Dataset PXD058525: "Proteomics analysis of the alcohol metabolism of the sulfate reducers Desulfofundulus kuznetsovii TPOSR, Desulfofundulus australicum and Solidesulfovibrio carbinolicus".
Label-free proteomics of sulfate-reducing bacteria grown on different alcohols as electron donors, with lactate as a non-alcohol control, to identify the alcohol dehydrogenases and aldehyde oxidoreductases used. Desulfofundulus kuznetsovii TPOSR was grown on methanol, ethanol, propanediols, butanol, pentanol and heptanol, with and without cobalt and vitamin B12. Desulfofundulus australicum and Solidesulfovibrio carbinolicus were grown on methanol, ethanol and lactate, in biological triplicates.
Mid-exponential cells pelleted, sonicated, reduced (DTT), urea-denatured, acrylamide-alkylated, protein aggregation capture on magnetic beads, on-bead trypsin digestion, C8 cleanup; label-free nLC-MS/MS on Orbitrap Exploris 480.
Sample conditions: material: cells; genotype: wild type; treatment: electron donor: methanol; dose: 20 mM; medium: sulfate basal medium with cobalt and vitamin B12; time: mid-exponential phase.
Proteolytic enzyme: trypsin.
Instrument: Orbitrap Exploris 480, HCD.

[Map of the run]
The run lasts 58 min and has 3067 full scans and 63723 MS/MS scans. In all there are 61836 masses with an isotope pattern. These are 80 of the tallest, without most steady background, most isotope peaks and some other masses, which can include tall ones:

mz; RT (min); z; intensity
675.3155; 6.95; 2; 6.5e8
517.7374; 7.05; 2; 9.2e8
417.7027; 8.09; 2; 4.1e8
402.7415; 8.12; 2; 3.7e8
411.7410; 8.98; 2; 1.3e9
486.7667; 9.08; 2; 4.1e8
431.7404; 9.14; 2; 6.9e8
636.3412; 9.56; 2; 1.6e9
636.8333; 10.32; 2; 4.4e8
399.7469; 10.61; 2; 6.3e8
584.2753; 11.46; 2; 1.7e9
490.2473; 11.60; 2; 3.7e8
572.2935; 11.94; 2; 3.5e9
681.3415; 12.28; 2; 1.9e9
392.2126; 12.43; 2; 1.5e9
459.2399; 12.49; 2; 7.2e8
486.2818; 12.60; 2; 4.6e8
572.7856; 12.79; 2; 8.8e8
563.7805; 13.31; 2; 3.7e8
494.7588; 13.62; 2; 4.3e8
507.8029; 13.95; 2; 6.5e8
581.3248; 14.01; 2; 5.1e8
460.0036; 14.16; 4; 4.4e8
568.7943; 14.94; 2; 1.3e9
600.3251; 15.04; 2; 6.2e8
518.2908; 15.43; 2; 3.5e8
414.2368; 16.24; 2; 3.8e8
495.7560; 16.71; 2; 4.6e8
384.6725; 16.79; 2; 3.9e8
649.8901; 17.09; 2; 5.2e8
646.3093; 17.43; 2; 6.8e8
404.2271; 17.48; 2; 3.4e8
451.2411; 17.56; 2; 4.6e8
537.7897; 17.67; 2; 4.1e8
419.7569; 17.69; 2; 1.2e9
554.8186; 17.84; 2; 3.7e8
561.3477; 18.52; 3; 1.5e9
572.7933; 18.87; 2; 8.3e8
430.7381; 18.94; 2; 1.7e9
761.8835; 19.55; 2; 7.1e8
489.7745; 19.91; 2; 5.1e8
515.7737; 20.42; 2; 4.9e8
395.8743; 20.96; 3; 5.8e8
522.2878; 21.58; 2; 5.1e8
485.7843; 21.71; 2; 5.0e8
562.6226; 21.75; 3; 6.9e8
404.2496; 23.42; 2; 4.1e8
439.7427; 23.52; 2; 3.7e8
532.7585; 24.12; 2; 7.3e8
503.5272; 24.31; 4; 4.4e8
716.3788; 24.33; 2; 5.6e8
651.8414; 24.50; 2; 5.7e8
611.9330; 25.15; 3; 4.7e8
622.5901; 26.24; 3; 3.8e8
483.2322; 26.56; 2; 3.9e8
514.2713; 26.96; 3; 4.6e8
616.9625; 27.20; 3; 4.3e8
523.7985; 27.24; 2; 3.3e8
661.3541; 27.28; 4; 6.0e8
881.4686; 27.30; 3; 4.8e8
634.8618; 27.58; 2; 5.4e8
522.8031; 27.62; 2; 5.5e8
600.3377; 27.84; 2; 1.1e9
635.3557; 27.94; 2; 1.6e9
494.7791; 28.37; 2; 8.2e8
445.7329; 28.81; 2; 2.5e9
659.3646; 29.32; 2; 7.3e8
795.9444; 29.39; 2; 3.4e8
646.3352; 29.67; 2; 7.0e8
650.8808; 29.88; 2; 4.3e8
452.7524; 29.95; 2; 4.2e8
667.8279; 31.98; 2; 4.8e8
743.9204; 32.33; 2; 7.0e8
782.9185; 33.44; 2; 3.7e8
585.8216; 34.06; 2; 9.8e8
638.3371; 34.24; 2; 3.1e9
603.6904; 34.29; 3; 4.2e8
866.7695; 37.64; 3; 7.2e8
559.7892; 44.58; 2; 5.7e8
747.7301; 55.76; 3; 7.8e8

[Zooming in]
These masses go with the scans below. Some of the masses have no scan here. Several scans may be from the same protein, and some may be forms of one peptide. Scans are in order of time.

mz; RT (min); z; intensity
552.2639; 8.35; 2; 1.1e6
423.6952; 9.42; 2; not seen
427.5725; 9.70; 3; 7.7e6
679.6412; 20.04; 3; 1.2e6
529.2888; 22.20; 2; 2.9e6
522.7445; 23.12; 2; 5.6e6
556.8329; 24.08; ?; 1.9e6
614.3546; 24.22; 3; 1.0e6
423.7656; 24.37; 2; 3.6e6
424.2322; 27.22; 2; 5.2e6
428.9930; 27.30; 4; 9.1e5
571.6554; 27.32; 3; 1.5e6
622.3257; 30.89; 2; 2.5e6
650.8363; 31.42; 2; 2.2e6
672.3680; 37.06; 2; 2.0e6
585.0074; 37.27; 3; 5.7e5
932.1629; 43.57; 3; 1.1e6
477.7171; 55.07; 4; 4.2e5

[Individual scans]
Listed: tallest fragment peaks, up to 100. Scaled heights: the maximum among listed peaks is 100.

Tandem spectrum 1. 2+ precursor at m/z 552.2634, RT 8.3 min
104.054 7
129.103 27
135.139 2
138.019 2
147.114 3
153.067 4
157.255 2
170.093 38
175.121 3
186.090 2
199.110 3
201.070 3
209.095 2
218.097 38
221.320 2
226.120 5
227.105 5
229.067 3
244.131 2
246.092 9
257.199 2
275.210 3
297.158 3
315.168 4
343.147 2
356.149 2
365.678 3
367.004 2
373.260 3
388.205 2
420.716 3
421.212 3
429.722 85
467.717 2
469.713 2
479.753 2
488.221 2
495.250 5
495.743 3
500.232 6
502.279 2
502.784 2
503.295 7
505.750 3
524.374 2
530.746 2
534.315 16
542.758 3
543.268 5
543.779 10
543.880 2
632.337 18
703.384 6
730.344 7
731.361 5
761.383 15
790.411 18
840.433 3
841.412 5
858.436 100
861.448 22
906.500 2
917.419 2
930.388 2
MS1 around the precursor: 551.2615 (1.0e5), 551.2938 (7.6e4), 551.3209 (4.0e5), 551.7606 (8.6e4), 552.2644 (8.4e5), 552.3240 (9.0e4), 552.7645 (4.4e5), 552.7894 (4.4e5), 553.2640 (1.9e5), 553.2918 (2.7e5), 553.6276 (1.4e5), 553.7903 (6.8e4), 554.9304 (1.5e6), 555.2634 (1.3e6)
Assigned peaks: 858.436 -> y7 | 429.722 -> y7++ | 218.097 -> a2 | 129.103 -> y1-H2O | 632.337 -> y5 | 761.383 -> y6 | 246.092 -> b2 | 503.295 -> y4 | 104.054 -> immonium M | 227.105 -> int(PE) | 841.412 -> y7-NH3 | 840.433 -> y7-H2O | 199.110 -> int(PE-CO) | 147.114 -> y1 | 421.212 -> y7-NH3++ | 420.716 -> y7-H2O++ | 229.067 -> b2-NH3 | 209.095 -> int(PE-H2O) | 343.147 -> b3 | 356.149 -> int(PEE)
ID: NMPEEAREK
Chance of being right: 99%
Source protein: Lon protease (lon, A0A4P6HRY7, Solidesulfovibrio carbinolicus)

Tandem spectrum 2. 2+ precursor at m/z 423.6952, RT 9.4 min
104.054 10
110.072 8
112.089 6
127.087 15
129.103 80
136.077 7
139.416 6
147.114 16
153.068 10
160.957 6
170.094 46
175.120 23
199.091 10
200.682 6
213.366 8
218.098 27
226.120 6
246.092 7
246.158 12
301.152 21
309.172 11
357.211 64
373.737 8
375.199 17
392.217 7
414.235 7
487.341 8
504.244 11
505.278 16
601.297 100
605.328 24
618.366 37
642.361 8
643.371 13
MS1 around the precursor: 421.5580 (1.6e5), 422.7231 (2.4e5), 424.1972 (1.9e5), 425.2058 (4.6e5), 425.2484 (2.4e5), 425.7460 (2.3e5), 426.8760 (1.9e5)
Against scan 1, this peptide measures about 257.14 Da lighter. The peaks in common include that scan's b2. Moved by the same mass, divided by the ion's charge: that scan's y4 to 246.158 (y2 here), y5 to 375.199 (y3 here), y6 to 504.244 (y4 here), y7 to 601.297 (y5 here), y7++ to 301.152 (y5++ here).
Assigned peaks: 601.297 -> y5 | 218.098 -> a2 | 175.120 -> y1 | 301.152 -> y5++ | 375.199 -> y3 | 246.158 -> y2 | 504.244 -> y4 | 104.054 -> immonium M | 246.092 -> b2 | 112.089 -> immonium R-NH3
ID: NMPEEAR
Chance of being right: 99%
Source protein: Lon protease (lon, A0A4P6HRY7, Solidesulfovibrio carbinolicus)

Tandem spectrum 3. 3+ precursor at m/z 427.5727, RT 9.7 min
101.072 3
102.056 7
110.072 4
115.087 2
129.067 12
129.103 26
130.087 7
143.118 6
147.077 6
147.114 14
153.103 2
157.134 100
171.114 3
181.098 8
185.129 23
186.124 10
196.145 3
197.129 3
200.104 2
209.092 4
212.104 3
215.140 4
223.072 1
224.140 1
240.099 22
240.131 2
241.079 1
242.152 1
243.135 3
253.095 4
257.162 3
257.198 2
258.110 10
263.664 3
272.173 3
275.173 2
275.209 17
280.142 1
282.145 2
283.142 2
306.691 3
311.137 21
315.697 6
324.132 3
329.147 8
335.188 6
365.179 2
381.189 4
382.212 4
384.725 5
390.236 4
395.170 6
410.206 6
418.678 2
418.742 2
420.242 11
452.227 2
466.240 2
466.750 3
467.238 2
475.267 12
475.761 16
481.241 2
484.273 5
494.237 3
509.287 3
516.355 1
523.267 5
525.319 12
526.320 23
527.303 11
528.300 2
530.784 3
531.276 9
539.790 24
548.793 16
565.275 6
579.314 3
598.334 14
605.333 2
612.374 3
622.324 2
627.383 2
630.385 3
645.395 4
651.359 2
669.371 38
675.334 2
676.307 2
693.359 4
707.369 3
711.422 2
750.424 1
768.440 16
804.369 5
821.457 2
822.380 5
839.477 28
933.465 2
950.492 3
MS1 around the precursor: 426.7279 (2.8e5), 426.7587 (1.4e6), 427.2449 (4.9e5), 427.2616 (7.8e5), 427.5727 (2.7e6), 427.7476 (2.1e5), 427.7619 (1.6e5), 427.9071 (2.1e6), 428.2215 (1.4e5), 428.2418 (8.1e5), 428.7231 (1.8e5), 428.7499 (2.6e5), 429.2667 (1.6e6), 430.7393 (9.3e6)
Assigned peaks: 157.134 -> a2 | 669.371 -> y6 | 839.477 -> y8 | 129.103 -> y1-H2O | 539.790 -> y10-H2O++ | 185.129 -> b2 | 240.099 -> int(EQ-H2O) | 311.137 -> int(EQA-H2O) | 275.209 -> y2 | 475.761 -> y9-NH3++ | 768.440 -> y7 | 548.793 -> y10++ | 598.334 -> y5 | 147.114 -> y1 | 475.267 -> y9-H2O++ | 420.242 -> y8++ | 258.110 -> int(EQ) | 329.147 -> int(EQA) | 130.087 -> y1-NH3 | 102.056 -> immonium E | 395.170 -> int(AAHD) | 143.118 -> int(AV-CO) | 335.188 -> y6++ | 484.273 -> y9++ | 384.725 -> y7++ | 390.236 -> y3 | 381.189 -> int(HDK) | 215.140 -> int(IE-CO) | 253.095 -> int(HD) | 110.072 -> immonium H | 243.135 -> int(IE) | 171.114 -> int(AV) | 101.072 -> immonium Q | 324.132 -> int(AHD) | 509.287 -> y4-H2O | 200.104 -> int(QA) | 651.359 -> y6-H2O | 452.227 -> int(AHDK) | 605.333 -> y11++ | 257.198 -> y2-H2O | 280.142 -> int(AAH) | 242.152 -> int(AVA) | 750.424 -> y7-H2O
ID: AIEQAVAAHDKK
Chance of being right: 99%
Source protein: Lon protease (lon, A0A4P6HRY7, Solidesulfovibrio carbinolicus)

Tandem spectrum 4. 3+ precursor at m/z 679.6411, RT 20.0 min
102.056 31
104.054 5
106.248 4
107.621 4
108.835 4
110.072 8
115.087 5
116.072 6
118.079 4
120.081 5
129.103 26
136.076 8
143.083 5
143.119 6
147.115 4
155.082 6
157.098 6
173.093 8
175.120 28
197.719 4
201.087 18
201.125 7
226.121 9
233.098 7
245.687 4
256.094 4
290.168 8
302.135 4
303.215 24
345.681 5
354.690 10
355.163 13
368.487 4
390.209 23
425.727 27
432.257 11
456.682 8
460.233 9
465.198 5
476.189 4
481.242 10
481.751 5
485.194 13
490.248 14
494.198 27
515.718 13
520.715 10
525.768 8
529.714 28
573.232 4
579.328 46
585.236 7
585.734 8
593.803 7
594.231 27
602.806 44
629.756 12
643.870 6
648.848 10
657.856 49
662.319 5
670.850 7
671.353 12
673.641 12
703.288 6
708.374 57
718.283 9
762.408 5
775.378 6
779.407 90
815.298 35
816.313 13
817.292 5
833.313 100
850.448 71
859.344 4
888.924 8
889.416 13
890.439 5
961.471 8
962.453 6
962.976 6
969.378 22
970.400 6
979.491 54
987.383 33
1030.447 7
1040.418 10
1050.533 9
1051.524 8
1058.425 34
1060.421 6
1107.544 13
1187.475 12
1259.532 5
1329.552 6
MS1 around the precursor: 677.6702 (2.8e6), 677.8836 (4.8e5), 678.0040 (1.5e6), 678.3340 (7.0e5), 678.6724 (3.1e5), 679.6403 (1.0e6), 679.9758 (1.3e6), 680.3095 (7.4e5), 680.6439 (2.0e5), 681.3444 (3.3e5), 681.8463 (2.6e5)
Assigned peaks: 833.313 -> b7 | 779.407 -> y6 | 850.448 -> y7 | 708.374 -> y5 | 979.491 -> y8 | 579.328 -> y4 | 602.806 -> y11++ | 815.298 -> b7-H2O | 1058.425 -> b10 | 987.383 -> b9 | 102.056 -> a1 | 175.120 -> y1 | 529.714 -> b10++ | 594.231 -> b11++ | 425.727 -> y7++ | 494.198 -> b9++ | 303.215 -> y2 | 390.209 -> y6++ | 969.378 -> b9-H2O | 201.087 -> int(AE) | 490.248 -> y8++ | 1107.544 -> y10 | 485.194 -> b9-H2O++ | 355.163 -> int(PGAE) | 629.756 -> b12++ | 1187.475 -> b11 | 673.641 -> p-H2O+++ | 432.257 -> y3 | 481.242 -> y8-H2O++ | 354.690 -> y5++ | 520.715 -> b10-H2O++ | 1040.418 -> b10-H2O | 226.121 -> int(PGA) | 1050.533 -> y9 | 718.283 -> b6 | 456.682 -> b8-H2O++ | 585.734 -> b11-NH3++ | 961.471 -> y8-H2O | 525.768 -> y9++ | 173.093 -> int(AE-CO) | 888.924 -> y16++ | 290.168 -> y4++ | 585.236 -> b11-H2O++ | 233.098 -> a2 | 593.803 -> y11-H2O++ | 155.082 -> int(PG) | 962.453 -> y8-NH3 | 1329.552 -> b13 | 143.083 -> int(AA) | 345.681 -> y5-H2O++ | 115.087 -> int(AA-CO) | 104.054 -> immonium M | 120.081 -> immonium F | 302.135 -> b5++ | 859.344 -> b16-NH3++
ID: EMGREDDPGAEAAEFEKR
Chance of being right: 99%
Source protein: Lon protease (lon, A0A4P6HRY7, Solidesulfovibrio carbinolicus)

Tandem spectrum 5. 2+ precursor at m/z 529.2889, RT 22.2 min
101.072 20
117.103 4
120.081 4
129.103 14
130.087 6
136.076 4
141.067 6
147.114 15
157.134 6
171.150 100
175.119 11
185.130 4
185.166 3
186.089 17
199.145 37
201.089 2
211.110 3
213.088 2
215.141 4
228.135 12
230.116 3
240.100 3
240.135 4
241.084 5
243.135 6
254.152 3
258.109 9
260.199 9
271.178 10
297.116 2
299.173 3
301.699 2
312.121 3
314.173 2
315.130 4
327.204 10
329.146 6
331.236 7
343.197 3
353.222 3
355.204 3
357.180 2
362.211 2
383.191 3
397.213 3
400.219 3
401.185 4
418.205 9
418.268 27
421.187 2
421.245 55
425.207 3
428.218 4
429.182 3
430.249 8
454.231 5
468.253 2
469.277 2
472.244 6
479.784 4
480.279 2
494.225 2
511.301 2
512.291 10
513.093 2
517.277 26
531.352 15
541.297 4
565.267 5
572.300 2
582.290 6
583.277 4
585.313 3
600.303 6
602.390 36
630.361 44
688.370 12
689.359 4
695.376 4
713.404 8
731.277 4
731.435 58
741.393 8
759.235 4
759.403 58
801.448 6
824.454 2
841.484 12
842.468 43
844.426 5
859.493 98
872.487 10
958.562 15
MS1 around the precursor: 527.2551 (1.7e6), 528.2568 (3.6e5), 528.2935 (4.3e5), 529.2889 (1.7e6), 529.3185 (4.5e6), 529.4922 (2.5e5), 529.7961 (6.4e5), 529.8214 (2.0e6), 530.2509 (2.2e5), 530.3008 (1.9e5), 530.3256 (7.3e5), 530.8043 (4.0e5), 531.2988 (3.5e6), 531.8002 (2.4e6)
Assigned peaks: 759.403 -> y6 | 630.361 -> y5 | 517.277 -> y4 | 186.089 -> b3 | 175.119 -> y1 | 872.487 -> y7 | 271.178 -> a4 | 418.205 -> y3 | 741.393 -> y6-H2O | 428.218 -> b5 | 401.185 -> y3-NH3 | 541.297 -> b6 | 299.173 -> b4 | 400.219 -> a5
ID: GGALEIVNER
Chance of being right: 99%
Source protein: 2-amino-thiazoline-4-carboxylic acid hydrolase (C3Y92_09635, A0A4P6I134, Solidesulfovibrio carbinolicus)
Likely interfering peptide: VVQEALSAIK, 2+, precursor 529.32. Ions: 147.114 -> y1 | 199.145 -> b2 | 260.199 -> y2 | 327.204 -> b3 | 331.236 -> y3 | 418.268 -> y4 | 531.352 -> y5 | 602.390 -> y6 | 731.435 -> y7 | 859.493 -> y8 | 958.562 -> y9

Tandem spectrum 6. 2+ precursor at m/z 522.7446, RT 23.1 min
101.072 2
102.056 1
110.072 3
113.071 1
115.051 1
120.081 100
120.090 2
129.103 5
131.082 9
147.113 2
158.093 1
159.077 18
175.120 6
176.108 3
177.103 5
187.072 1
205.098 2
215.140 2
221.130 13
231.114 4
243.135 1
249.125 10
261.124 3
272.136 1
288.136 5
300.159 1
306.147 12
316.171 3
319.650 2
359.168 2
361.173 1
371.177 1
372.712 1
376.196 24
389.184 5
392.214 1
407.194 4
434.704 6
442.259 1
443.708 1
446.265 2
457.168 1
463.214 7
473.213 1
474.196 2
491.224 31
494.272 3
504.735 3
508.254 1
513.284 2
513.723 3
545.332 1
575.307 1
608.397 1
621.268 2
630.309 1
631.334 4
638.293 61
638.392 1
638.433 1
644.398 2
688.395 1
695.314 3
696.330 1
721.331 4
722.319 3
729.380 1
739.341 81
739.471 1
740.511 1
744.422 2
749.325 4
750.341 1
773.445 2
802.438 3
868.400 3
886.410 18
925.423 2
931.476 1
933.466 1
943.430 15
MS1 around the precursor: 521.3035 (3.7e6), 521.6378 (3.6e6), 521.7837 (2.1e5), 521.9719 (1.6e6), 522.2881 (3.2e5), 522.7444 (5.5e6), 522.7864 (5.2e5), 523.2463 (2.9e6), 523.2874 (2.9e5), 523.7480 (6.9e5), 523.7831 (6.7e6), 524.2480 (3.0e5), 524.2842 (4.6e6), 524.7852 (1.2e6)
Assigned peaks: 120.081 -> immonium F | 739.341 -> y6 | 638.293 -> y5 | 491.224 -> y4 | 376.196 -> y3 | 159.077 -> b2 | 886.410 -> y7 | 943.430 -> y8 | 221.130 -> int(FT-CO) | 306.147 -> b3 | 249.125 -> int(FT) | 131.082 -> a2 | 463.214 -> y8-H2O++ | 175.120 -> y1 | 434.704 -> y7-H2O++ | 177.103 -> int(GF-CO) | 288.136 -> b3-H2O | 389.184 -> b4-H2O | 407.194 -> b4 | 231.114 -> int(FT-H2O) | 721.331 -> y6-H2O | 868.400 -> y7-H2O | 722.319 -> y6-NH3 | 359.168 -> y3-NH3 | 474.196 -> y4-NH3 | 621.268 -> y5-NH3 | 925.423 -> y8-H2O | 319.650 -> y5++ | 205.098 -> int(GF) | 443.708 -> y7++ | 158.093 -> y1-NH3 | 272.136 -> y2-NH3 | 473.213 -> y4-H2O
ID: TGFTFDSNR
Chance of being right: 99%
Source protein: Lon protease (lon, A0A4P6HRY7, Solidesulfovibrio carbinolicus)

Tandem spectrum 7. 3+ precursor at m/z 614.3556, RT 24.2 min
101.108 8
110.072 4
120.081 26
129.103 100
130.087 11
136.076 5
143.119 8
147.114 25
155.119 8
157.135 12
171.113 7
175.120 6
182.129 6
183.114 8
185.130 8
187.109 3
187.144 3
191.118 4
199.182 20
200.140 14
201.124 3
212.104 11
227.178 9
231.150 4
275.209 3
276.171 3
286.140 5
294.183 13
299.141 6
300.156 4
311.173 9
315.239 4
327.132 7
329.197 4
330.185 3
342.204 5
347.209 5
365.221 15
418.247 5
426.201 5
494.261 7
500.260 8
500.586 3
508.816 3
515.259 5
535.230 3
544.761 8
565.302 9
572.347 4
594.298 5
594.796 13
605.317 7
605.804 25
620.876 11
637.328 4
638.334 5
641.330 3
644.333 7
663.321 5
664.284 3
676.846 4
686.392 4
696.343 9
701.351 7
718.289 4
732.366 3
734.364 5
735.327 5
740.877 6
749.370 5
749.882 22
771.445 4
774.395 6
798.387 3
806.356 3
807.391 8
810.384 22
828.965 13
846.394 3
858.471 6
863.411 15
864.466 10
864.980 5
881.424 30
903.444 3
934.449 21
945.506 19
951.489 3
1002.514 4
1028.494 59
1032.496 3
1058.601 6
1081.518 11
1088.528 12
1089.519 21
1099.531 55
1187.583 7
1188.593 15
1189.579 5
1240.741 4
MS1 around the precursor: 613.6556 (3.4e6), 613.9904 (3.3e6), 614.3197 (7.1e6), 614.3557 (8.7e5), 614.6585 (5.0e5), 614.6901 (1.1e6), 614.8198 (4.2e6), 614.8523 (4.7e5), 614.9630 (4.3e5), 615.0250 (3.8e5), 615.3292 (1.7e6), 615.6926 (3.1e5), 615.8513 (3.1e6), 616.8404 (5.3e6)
Assigned peaks: 129.103 -> y1-H2O | 147.114 -> y1 | 828.965 -> y14++ | 157.135 -> a2 | 130.087 -> y1-NH3 | 620.876 -> y10++ | 864.466 -> y15++ | 185.130 -> b2 | 101.108 -> immonium K | 1058.601 -> b10-H2O | 136.076 -> immonium Y | 686.392 -> y11++ | 771.445 -> y13++ | 1240.741 -> y10 | 637.328 -> b12-NH3++ | 110.072 -> immonium H | 300.156 -> b3 | 572.347 -> y9++ | 275.209 -> y2
ID: LADAVMPHLKVDYIKK
Chance of being right: 90%
Source protein: Lon protease (lon, A0A4P6HRY7, Solidesulfovibrio carbinolicus)
Likely interfering peptide: KAFANMAEAFK, 2+, precursor 614.32. Ions: 200.140 -> b2 | 294.183 -> y2 | 347.209 -> b3 | 365.221 -> y3 | 418.247 -> b4 | 494.261 -> y4 | 565.302 -> y5 | 696.343 -> y6 | 734.364 -> b7 | 810.384 -> y7 | 863.411 -> b8 | 881.424 -> y8 | 934.449 -> b9 | 1028.494 -> y9 | 1081.518 -> b10 | 1099.531 -> y10

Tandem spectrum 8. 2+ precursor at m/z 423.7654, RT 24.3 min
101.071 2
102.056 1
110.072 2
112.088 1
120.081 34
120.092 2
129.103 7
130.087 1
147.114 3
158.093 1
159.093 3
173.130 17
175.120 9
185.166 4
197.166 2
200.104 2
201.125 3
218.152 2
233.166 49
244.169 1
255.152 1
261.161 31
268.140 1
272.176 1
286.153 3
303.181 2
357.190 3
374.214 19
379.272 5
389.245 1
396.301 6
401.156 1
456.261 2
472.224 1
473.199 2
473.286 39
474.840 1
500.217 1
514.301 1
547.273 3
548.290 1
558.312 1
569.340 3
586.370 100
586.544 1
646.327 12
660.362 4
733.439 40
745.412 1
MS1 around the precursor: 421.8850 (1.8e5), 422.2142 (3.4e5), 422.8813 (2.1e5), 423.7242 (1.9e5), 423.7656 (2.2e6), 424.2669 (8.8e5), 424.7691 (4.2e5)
Assigned peaks: 586.370 -> y5 | 233.166 -> a2 | 733.439 -> y6 | 473.286 -> y4 | 120.081 -> immonium F | 261.161 -> b2 | 374.214 -> y3 | 175.120 -> y1 | 357.190 -> y3-NH3 | 286.153 -> y2-NH3 | 569.340 -> y5-NH3 | 456.261 -> y4-NH3 | 303.181 -> y2 | 200.104 -> int(AQ) | 101.071 -> immonium Q | 158.093 -> y1-NH3 | 112.088 -> immonium R-NH3
ID: IFLVAQR
Chance of being right: 99%
Source protein: Lon protease (lon, A0A4P6HRY7, Solidesulfovibrio carbinolicus)

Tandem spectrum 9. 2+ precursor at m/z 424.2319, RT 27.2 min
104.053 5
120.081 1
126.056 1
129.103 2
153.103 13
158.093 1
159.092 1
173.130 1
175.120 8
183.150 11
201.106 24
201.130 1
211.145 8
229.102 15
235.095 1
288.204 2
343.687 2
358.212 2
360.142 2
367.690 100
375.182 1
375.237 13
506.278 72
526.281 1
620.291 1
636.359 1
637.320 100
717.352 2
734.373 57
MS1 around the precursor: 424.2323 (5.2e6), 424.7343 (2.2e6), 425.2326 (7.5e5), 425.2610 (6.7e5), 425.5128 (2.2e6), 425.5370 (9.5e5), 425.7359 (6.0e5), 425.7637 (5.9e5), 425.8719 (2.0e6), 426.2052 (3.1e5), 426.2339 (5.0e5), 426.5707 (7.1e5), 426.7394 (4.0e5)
Assigned peaks: 637.320 -> y5 | 367.690 -> y6++ | 506.278 -> y4 | 734.373 -> y6 | 201.106 -> int(PM-CO) | 229.102 -> int(PM) | 375.237 -> y3 | 183.150 -> a2 | 211.145 -> b2 | 175.120 -> y1 | 104.053 -> immonium M | 360.142 -> int(PMM) | 358.212 -> y3-NH3 | 717.352 -> y6-NH3 | 288.204 -> y2 | 620.291 -> y5-NH3 | 158.093 -> y1-NH3
ID: LPMMSLR
Chance of being right: 99%
Source protein: Lon protease (lon, A0A4P6HRY7, Solidesulfovibrio carbinolicus)

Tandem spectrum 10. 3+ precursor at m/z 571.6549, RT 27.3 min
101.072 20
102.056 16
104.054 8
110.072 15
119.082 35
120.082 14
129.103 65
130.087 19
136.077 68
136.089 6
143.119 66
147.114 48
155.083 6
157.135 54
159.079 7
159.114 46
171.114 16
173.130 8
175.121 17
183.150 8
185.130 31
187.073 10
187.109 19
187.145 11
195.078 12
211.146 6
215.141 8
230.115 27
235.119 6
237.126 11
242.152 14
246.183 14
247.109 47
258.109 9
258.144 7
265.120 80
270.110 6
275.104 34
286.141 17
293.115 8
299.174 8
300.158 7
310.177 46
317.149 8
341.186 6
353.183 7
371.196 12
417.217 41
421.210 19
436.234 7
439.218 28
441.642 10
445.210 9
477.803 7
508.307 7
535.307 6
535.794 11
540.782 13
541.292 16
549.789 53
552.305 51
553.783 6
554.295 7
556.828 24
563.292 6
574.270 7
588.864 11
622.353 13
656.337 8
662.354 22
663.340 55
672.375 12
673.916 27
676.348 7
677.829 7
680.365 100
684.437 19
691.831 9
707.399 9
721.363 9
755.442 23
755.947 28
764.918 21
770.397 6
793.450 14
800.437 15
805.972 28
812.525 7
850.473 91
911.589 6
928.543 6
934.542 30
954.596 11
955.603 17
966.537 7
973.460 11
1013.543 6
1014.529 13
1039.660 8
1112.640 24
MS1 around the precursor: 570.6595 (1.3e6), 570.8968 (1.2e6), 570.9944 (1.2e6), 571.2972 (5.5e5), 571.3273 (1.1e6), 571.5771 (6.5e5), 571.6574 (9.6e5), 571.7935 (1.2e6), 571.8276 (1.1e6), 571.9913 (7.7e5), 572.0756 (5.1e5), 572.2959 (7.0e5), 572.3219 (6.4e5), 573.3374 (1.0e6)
Against scan 7, this peptide measures about 128.10 Da lighter. Shared peaks include that scan's b2, b3 and y1. Shifted by that mass, divided by the ion's charge: scan 7's y9++ to 508.307 (y8++ here), y10 to 1112.640 (y9 here), y10++ to 556.828 (y9++ here), y11++ to 622.353 (y10++ here), y13++ to 707.399 (y12++ here).
Assigned peaks: 136.077 -> immonium Y | 129.103 -> y1-H2O | 157.135 -> a2 | 147.114 -> y1 | 310.177 -> y5-H2O++ | 185.130 -> b2 | 556.828 -> y9++ | 1112.640 -> y9 | 764.918 -> y13++ | 130.087 -> y1-NH3 | 286.141 -> int(DAV) | 800.437 -> y14++ | 110.072 -> immonium H | 622.353 -> y10++ | 371.196 -> b4 | 707.399 -> y12++ | 258.109 -> int(ADA) | 104.054 -> immonium M | 300.158 -> b3 | 353.183 -> b4-H2O | 508.307 -> y8++
ID: LADAVMPHLKVDYIK
Chance of being right: 98%
Source protein: Lon protease (lon, A0A4P6HRY7, Solidesulfovibrio carbinolicus)
Likely interfering peptide: EYGIQLEYK, 2+, precursor 571.79. Ions: 293.115 -> b2 | 439.218 -> y3 | 552.305 -> y4 | 680.365 -> y5 | 793.450 -> y6 | 850.473 -> y7 | 1013.543 -> y8

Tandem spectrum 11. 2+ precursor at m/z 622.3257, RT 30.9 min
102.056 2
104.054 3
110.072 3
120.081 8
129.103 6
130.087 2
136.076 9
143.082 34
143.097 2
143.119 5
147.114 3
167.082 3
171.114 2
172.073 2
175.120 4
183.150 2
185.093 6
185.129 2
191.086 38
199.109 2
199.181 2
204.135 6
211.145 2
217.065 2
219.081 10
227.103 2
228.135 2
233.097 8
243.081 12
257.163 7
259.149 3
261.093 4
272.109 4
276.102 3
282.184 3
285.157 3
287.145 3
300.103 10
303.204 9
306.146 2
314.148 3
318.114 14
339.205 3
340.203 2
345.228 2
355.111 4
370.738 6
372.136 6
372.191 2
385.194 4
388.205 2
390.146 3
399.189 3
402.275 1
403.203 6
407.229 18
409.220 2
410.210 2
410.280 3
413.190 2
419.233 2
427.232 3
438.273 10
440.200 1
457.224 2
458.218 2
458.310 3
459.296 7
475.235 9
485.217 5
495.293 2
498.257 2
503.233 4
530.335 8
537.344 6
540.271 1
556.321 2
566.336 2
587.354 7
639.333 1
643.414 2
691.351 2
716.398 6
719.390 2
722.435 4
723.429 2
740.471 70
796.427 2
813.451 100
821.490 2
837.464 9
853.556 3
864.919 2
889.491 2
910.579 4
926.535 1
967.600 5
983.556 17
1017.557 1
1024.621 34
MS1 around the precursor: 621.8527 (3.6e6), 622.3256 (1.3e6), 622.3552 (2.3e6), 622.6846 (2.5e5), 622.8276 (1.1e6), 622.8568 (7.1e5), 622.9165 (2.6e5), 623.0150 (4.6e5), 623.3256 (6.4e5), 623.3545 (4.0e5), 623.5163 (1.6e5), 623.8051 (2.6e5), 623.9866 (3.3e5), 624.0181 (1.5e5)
Assigned peaks: 813.451 -> y7 | 407.229 -> y7++ | 983.556 -> y9 | 318.114 -> b3 | 243.081 -> b2-H2O | 300.103 -> b3-H2O | 233.097 -> a2 | 587.354 -> y5 | 257.163 -> y2-NH3 | 716.398 -> y6 | 175.120 -> y1 | 261.093 -> b2 | 458.310 -> y4 | 104.054 -> immonium M | 102.056 -> a1 | 796.427 -> y7-NH3 | 345.228 -> y3 | 413.190 -> b4-H2O | 926.535 -> y8 | 540.271 -> int(PEELA)
ID: EMGLPEELAVR
Chance of being right: 99%
Source protein: 2-amino-thiazoline-4-carboxylic acid hydrolase (C3Y92_09635, A0A4P6I134, Solidesulfovibrio carbinolicus)
Likely interfering peptide: SMGGGLPLAGVVGK, 2+, precursor 621.85. Ions: 147.114 -> y1 | 204.135 -> y2 | 219.081 -> b2 | 276.102 -> b3 | 303.204 -> y3 | 390.146 -> b5 | 402.275 -> y4 | 459.296 -> y5 | 503.233 -> b6 | 530.335 -> y6 | 643.414 -> y7 | 740.471 -> y8 | 853.556 -> y9 | 910.579 -> y10 | 967.600 -> y11 | 1024.621 -> y12

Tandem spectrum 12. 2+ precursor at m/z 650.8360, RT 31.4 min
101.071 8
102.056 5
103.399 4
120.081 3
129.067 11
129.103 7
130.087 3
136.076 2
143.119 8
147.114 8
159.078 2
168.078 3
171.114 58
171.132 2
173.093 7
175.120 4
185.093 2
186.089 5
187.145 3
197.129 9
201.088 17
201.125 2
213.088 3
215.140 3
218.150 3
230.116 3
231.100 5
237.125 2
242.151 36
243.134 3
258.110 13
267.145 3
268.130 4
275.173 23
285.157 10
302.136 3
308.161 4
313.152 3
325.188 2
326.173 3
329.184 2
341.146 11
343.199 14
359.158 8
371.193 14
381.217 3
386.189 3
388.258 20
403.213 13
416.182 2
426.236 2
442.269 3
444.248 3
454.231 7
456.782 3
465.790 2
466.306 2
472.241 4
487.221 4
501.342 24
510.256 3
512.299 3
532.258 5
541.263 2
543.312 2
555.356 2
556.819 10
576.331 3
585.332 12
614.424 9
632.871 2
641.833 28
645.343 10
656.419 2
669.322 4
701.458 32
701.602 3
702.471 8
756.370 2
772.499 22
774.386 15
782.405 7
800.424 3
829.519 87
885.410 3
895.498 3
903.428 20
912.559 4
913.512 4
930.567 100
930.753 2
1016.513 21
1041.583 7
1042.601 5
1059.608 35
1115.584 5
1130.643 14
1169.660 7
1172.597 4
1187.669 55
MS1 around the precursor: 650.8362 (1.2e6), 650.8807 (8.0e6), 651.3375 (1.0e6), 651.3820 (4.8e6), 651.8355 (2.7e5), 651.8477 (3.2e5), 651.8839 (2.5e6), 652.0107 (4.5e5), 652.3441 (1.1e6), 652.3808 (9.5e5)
Assigned peaks: 641.833 -> p-H2O++ | 1016.513 -> y8 | 903.428 -> y7 | 774.386 -> y6 | 403.213 -> y3 | 645.343 -> y5 | 285.157 -> b3 | 101.071 -> a1 | 186.089 -> b2 | 532.258 -> y4 | 102.056 -> immonium E | 1115.584 -> y9 | 175.120 -> y1 | 1172.597 -> y10 | 268.130 -> b3-NH3 | 168.078 -> b2-H2O | 381.217 -> b4-NH3 | 510.256 -> b5-NH3 | 386.189 -> y3-NH3 | 267.145 -> b3-H2O | 756.370 -> y6-H2O
ID: QGVLEELEPMR
Chance of being right: 99%
Source protein: Lon protease (lon, A0A4P6HRY7, Solidesulfovibrio carbinolicus)
Likely interfering peptide: IGAETGASILLGAK, 2+, precursor 650.88. Ions: 147.114 -> y1 | 171.114 -> b2 | 218.150 -> y2 | 242.151 -> b3 | 275.173 -> y3 | 371.193 -> b4 | 388.258 -> y4 | 472.241 -> b5 | 501.342 -> y5 | 614.424 -> y6 | 701.458 -> y7 | 772.499 -> y8 | 800.424 -> b9 | 829.519 -> y9 | 930.567 -> y10 | 1059.608 -> y11 | 1130.643 -> y12 | 1187.669 -> y13

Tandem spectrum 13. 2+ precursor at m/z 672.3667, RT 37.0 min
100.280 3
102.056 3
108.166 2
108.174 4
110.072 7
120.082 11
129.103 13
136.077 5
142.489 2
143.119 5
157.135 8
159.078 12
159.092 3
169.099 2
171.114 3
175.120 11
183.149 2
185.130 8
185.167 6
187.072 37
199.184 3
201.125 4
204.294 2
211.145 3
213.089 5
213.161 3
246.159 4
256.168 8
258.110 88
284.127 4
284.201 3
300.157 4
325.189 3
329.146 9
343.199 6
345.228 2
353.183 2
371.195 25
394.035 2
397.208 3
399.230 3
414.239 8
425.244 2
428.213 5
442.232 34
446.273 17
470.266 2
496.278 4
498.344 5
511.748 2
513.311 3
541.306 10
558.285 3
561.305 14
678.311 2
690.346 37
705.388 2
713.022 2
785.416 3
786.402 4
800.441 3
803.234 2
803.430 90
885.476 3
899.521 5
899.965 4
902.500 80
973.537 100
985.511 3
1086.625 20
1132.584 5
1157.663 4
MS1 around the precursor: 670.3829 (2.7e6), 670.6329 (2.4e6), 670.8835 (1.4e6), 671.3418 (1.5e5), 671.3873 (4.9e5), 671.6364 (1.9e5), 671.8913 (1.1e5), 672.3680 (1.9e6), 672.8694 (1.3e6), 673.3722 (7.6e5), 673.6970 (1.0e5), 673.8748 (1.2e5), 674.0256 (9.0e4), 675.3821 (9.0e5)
Assigned peaks: 973.537 -> y9 | 803.430 -> y7 | 258.110 -> b3 | 902.500 -> y8 | 187.072 -> b2 | 690.346 -> y6 | 442.232 -> b5 | 371.195 -> b4 | 1086.625 -> y10 | 446.273 -> y4 | 561.305 -> y5 | 159.078 -> a2 | 175.120 -> y1 | 541.306 -> b6 | 256.168 -> int(AAL) | 157.135 -> int(AL-CO) | 185.130 -> int(AL) | 414.239 -> a5 | 343.199 -> a4 | 185.167 -> int(VI-CO) | 143.119 -> int(AV-CO) | 246.159 -> y2 | 1157.663 -> y11 | 786.402 -> y7-NH3 | 201.125 -> int(TV) | 284.201 -> int(LAV) | 213.161 -> int(VI) | 885.476 -> y8-NH3 | 171.114 -> int(AV) | 102.056 -> immonium E | 785.416 -> y7-H2O | 345.228 -> y3 | 353.183 -> b4-H2O
ID: DAALAVIEDTVAR
Chance of being right: 99%
Source protein: 2-amino-thiazoline-4-carboxylic acid hydrolase (C3Y92_09635, A0A4P6I134, Solidesulfovibrio carbinolicus)

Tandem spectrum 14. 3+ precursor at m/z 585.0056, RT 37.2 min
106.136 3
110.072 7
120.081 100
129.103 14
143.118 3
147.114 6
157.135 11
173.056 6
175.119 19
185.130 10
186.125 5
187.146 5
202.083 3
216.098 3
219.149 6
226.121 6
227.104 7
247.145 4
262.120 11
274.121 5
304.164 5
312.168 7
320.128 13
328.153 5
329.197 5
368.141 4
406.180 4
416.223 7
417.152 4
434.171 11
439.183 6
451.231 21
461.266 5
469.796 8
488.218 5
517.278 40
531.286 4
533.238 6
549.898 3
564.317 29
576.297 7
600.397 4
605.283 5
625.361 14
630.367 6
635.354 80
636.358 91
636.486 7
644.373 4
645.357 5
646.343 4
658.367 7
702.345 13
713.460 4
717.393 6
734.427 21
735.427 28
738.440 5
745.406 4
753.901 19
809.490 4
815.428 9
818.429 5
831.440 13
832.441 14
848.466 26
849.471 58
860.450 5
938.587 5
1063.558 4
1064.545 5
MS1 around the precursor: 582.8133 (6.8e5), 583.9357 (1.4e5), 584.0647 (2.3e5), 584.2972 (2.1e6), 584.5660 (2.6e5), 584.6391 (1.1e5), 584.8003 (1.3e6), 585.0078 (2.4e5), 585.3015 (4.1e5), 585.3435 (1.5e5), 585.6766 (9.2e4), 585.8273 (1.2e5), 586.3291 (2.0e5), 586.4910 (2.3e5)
Assigned peaks: 517.278 -> y5 | 175.119 -> y1 | 832.441 -> y8 isotope | 625.361 -> b6 | 831.440 -> y8 | 157.135 -> a2 | 185.130 -> b2 | 416.223 -> y4 | 312.168 -> y3-NH3 | 717.393 -> y7 | 630.367 -> y6 | 738.440 -> b7 | 329.197 -> y3 | 809.490 -> b8
ID: LAPETILAINSITSPGR
Chance of being right: 99%
Source protein: Lon protease (lon, A0A4P6HRY7, Solidesulfovibrio carbinolicus)
Likely interfering peptide: DGFNVALFER, 2+, precursor 584.29. Ions: 173.056 -> b2 | 304.164 -> y2 | 320.128 -> b3 | 434.171 -> b4 | 451.231 -> y3 | 533.238 -> b5 | 564.317 -> y4 | 635.354 -> y5 | 734.427 -> y6 | 848.466 -> y7

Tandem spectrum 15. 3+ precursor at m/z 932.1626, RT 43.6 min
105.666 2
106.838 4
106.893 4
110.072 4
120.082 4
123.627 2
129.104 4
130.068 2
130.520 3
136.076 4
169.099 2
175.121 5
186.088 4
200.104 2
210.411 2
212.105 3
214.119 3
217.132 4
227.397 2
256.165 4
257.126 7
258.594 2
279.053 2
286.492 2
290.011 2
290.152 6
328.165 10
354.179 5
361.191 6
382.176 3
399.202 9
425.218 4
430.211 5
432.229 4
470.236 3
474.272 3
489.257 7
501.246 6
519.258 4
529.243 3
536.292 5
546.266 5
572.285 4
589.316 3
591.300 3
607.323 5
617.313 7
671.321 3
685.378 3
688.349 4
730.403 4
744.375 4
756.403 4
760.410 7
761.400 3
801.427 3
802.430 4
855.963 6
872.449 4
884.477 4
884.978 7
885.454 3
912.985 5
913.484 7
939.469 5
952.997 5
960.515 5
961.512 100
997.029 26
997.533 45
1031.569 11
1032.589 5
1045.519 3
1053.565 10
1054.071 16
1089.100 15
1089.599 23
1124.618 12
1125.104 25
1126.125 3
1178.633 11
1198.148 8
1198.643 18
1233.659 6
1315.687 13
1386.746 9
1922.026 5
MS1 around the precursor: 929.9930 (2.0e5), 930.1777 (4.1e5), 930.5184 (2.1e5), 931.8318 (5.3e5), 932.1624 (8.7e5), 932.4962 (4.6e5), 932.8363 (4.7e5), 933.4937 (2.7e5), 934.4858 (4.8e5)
Assigned peaks: 961.512 -> y18++ | 997.533 -> y19++ isotope | 997.029 -> y19++ | 1089.599 -> y21++ isotope | 1198.643 -> y23++ isotope | 1054.071 -> y20++ isotope | 1089.100 -> y21++ | 1315.687 -> y11 | 1124.618 -> y22++ | 1178.633 -> y10 | 1031.569 -> y9 | 1053.565 -> y20++ | 328.165 -> b4 | 399.202 -> b5 | 1386.746 -> y12 | 1198.148 -> y23++ | 489.257 -> y3 | 884.978 -> y16++ isotope | 760.410 -> y6 | 257.126 -> int(AGQ) | 617.313 -> b7 | 913.484 -> y17++ isotope | 290.152 -> int(AFA) | 361.191 -> int(AFAA) | 1233.659 -> y24++ | 855.963 -> y15++ | 175.121 -> y1 | 952.997 -> y18-NH3++ | 546.266 -> b6 | 960.515 -> y8 | 912.985 -> y17++ | 1922.026 -> y18 | 802.430 -> b9 isotope | 186.088 -> int(GQ) | 872.449 -> b10 | 688.349 -> b8 | 884.477 -> y16++ | 256.165 -> int(AAL) | 120.082 -> immonium F | 110.072 -> immonium H | 801.427 -> b9 | 589.316 -> a7 | 382.176 -> b5-NH3 | 529.243 -> b6-NH3 | 212.105 -> int(PN) | 671.321 -> b8-NH3 | 200.104 -> b3 | 169.099 -> int(AP)
ID: AAGQAFAALAPGGPNLAHFATVSAIWQR via the M+1 peak
Chance of being right: 99%
Source protein: 2-amino-thiazoline-4-carboxylic acid hydrolase (C3Y92_09635, A0A4P6I134, Solidesulfovibrio carbinolicus)

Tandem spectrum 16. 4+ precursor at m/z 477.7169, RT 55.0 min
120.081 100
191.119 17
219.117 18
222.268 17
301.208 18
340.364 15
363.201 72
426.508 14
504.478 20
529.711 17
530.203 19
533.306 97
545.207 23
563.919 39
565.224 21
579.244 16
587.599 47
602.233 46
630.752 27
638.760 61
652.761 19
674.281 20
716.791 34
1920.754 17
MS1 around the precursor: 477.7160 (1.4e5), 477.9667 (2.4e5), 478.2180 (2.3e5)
Assigned peaks: none
ID: no reliable match

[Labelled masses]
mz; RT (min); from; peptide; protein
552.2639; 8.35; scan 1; NMPEEAREK; lon
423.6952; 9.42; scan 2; NMPEEAR; lon
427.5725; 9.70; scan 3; AIEQAVAAHDKK; lon
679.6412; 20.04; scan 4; EMGREDDPGAEAAEFEKR; lon
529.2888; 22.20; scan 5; GGALEIVNER; 2-amino-thiazoline-4-carboxylic acid hydrolase (A0A4P6I134)
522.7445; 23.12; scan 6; TGFTFDSNR; lon
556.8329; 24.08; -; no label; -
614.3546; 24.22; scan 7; LADAVMPHLKVDYIKK; lon
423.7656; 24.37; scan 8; IFLVAQR; lon
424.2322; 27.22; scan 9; LPMMSLR; lon
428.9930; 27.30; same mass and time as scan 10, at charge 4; LADAVMPHLKVDYIK; lon
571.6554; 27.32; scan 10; LADAVMPHLKVDYIK; lon
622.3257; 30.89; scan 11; EMGLPEELAVR; 2-amino-thiazoline-4-carboxylic acid hydrolase (A0A4P6I134)
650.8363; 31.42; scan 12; QGVLEELEPMR; lon
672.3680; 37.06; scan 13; DAALAVIEDTVAR; 2-amino-thiazoline-4-carboxylic acid hydrolase (A0A4P6I134)
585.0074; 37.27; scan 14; LAPETILAINSITSPGR; lon
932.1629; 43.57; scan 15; AAGQAFAALAPGGPNLAHFATVSAIWQR via the M+1 peak; 2-amino-thiazoline-4-carboxylic acid hydrolase (A0A4P6I134)
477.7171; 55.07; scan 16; no label; -

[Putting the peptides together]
- Scans 1, 2, 3, 4, 6, 7, 8, 9, 10, 12 and 14: 11 peptides of Lon protease (lon, A0A4P6HRY7, Solidesulfovibrio carbinolicus). These scans cover residues 2-10, 18-24, 46-64, 160-203, 252-269 and 274-282 of its 819 residues.
- Scans 5, 11, 13 and 15: 4 peptides of 2-amino-thiazoline-4-carboxylic acid hydrolase (C3Y92_09635, A0A4P6I134, Solidesulfovibrio carbinolicus). These scans cover residues 36-48, 52-89 and 110-120 of its 161 residues.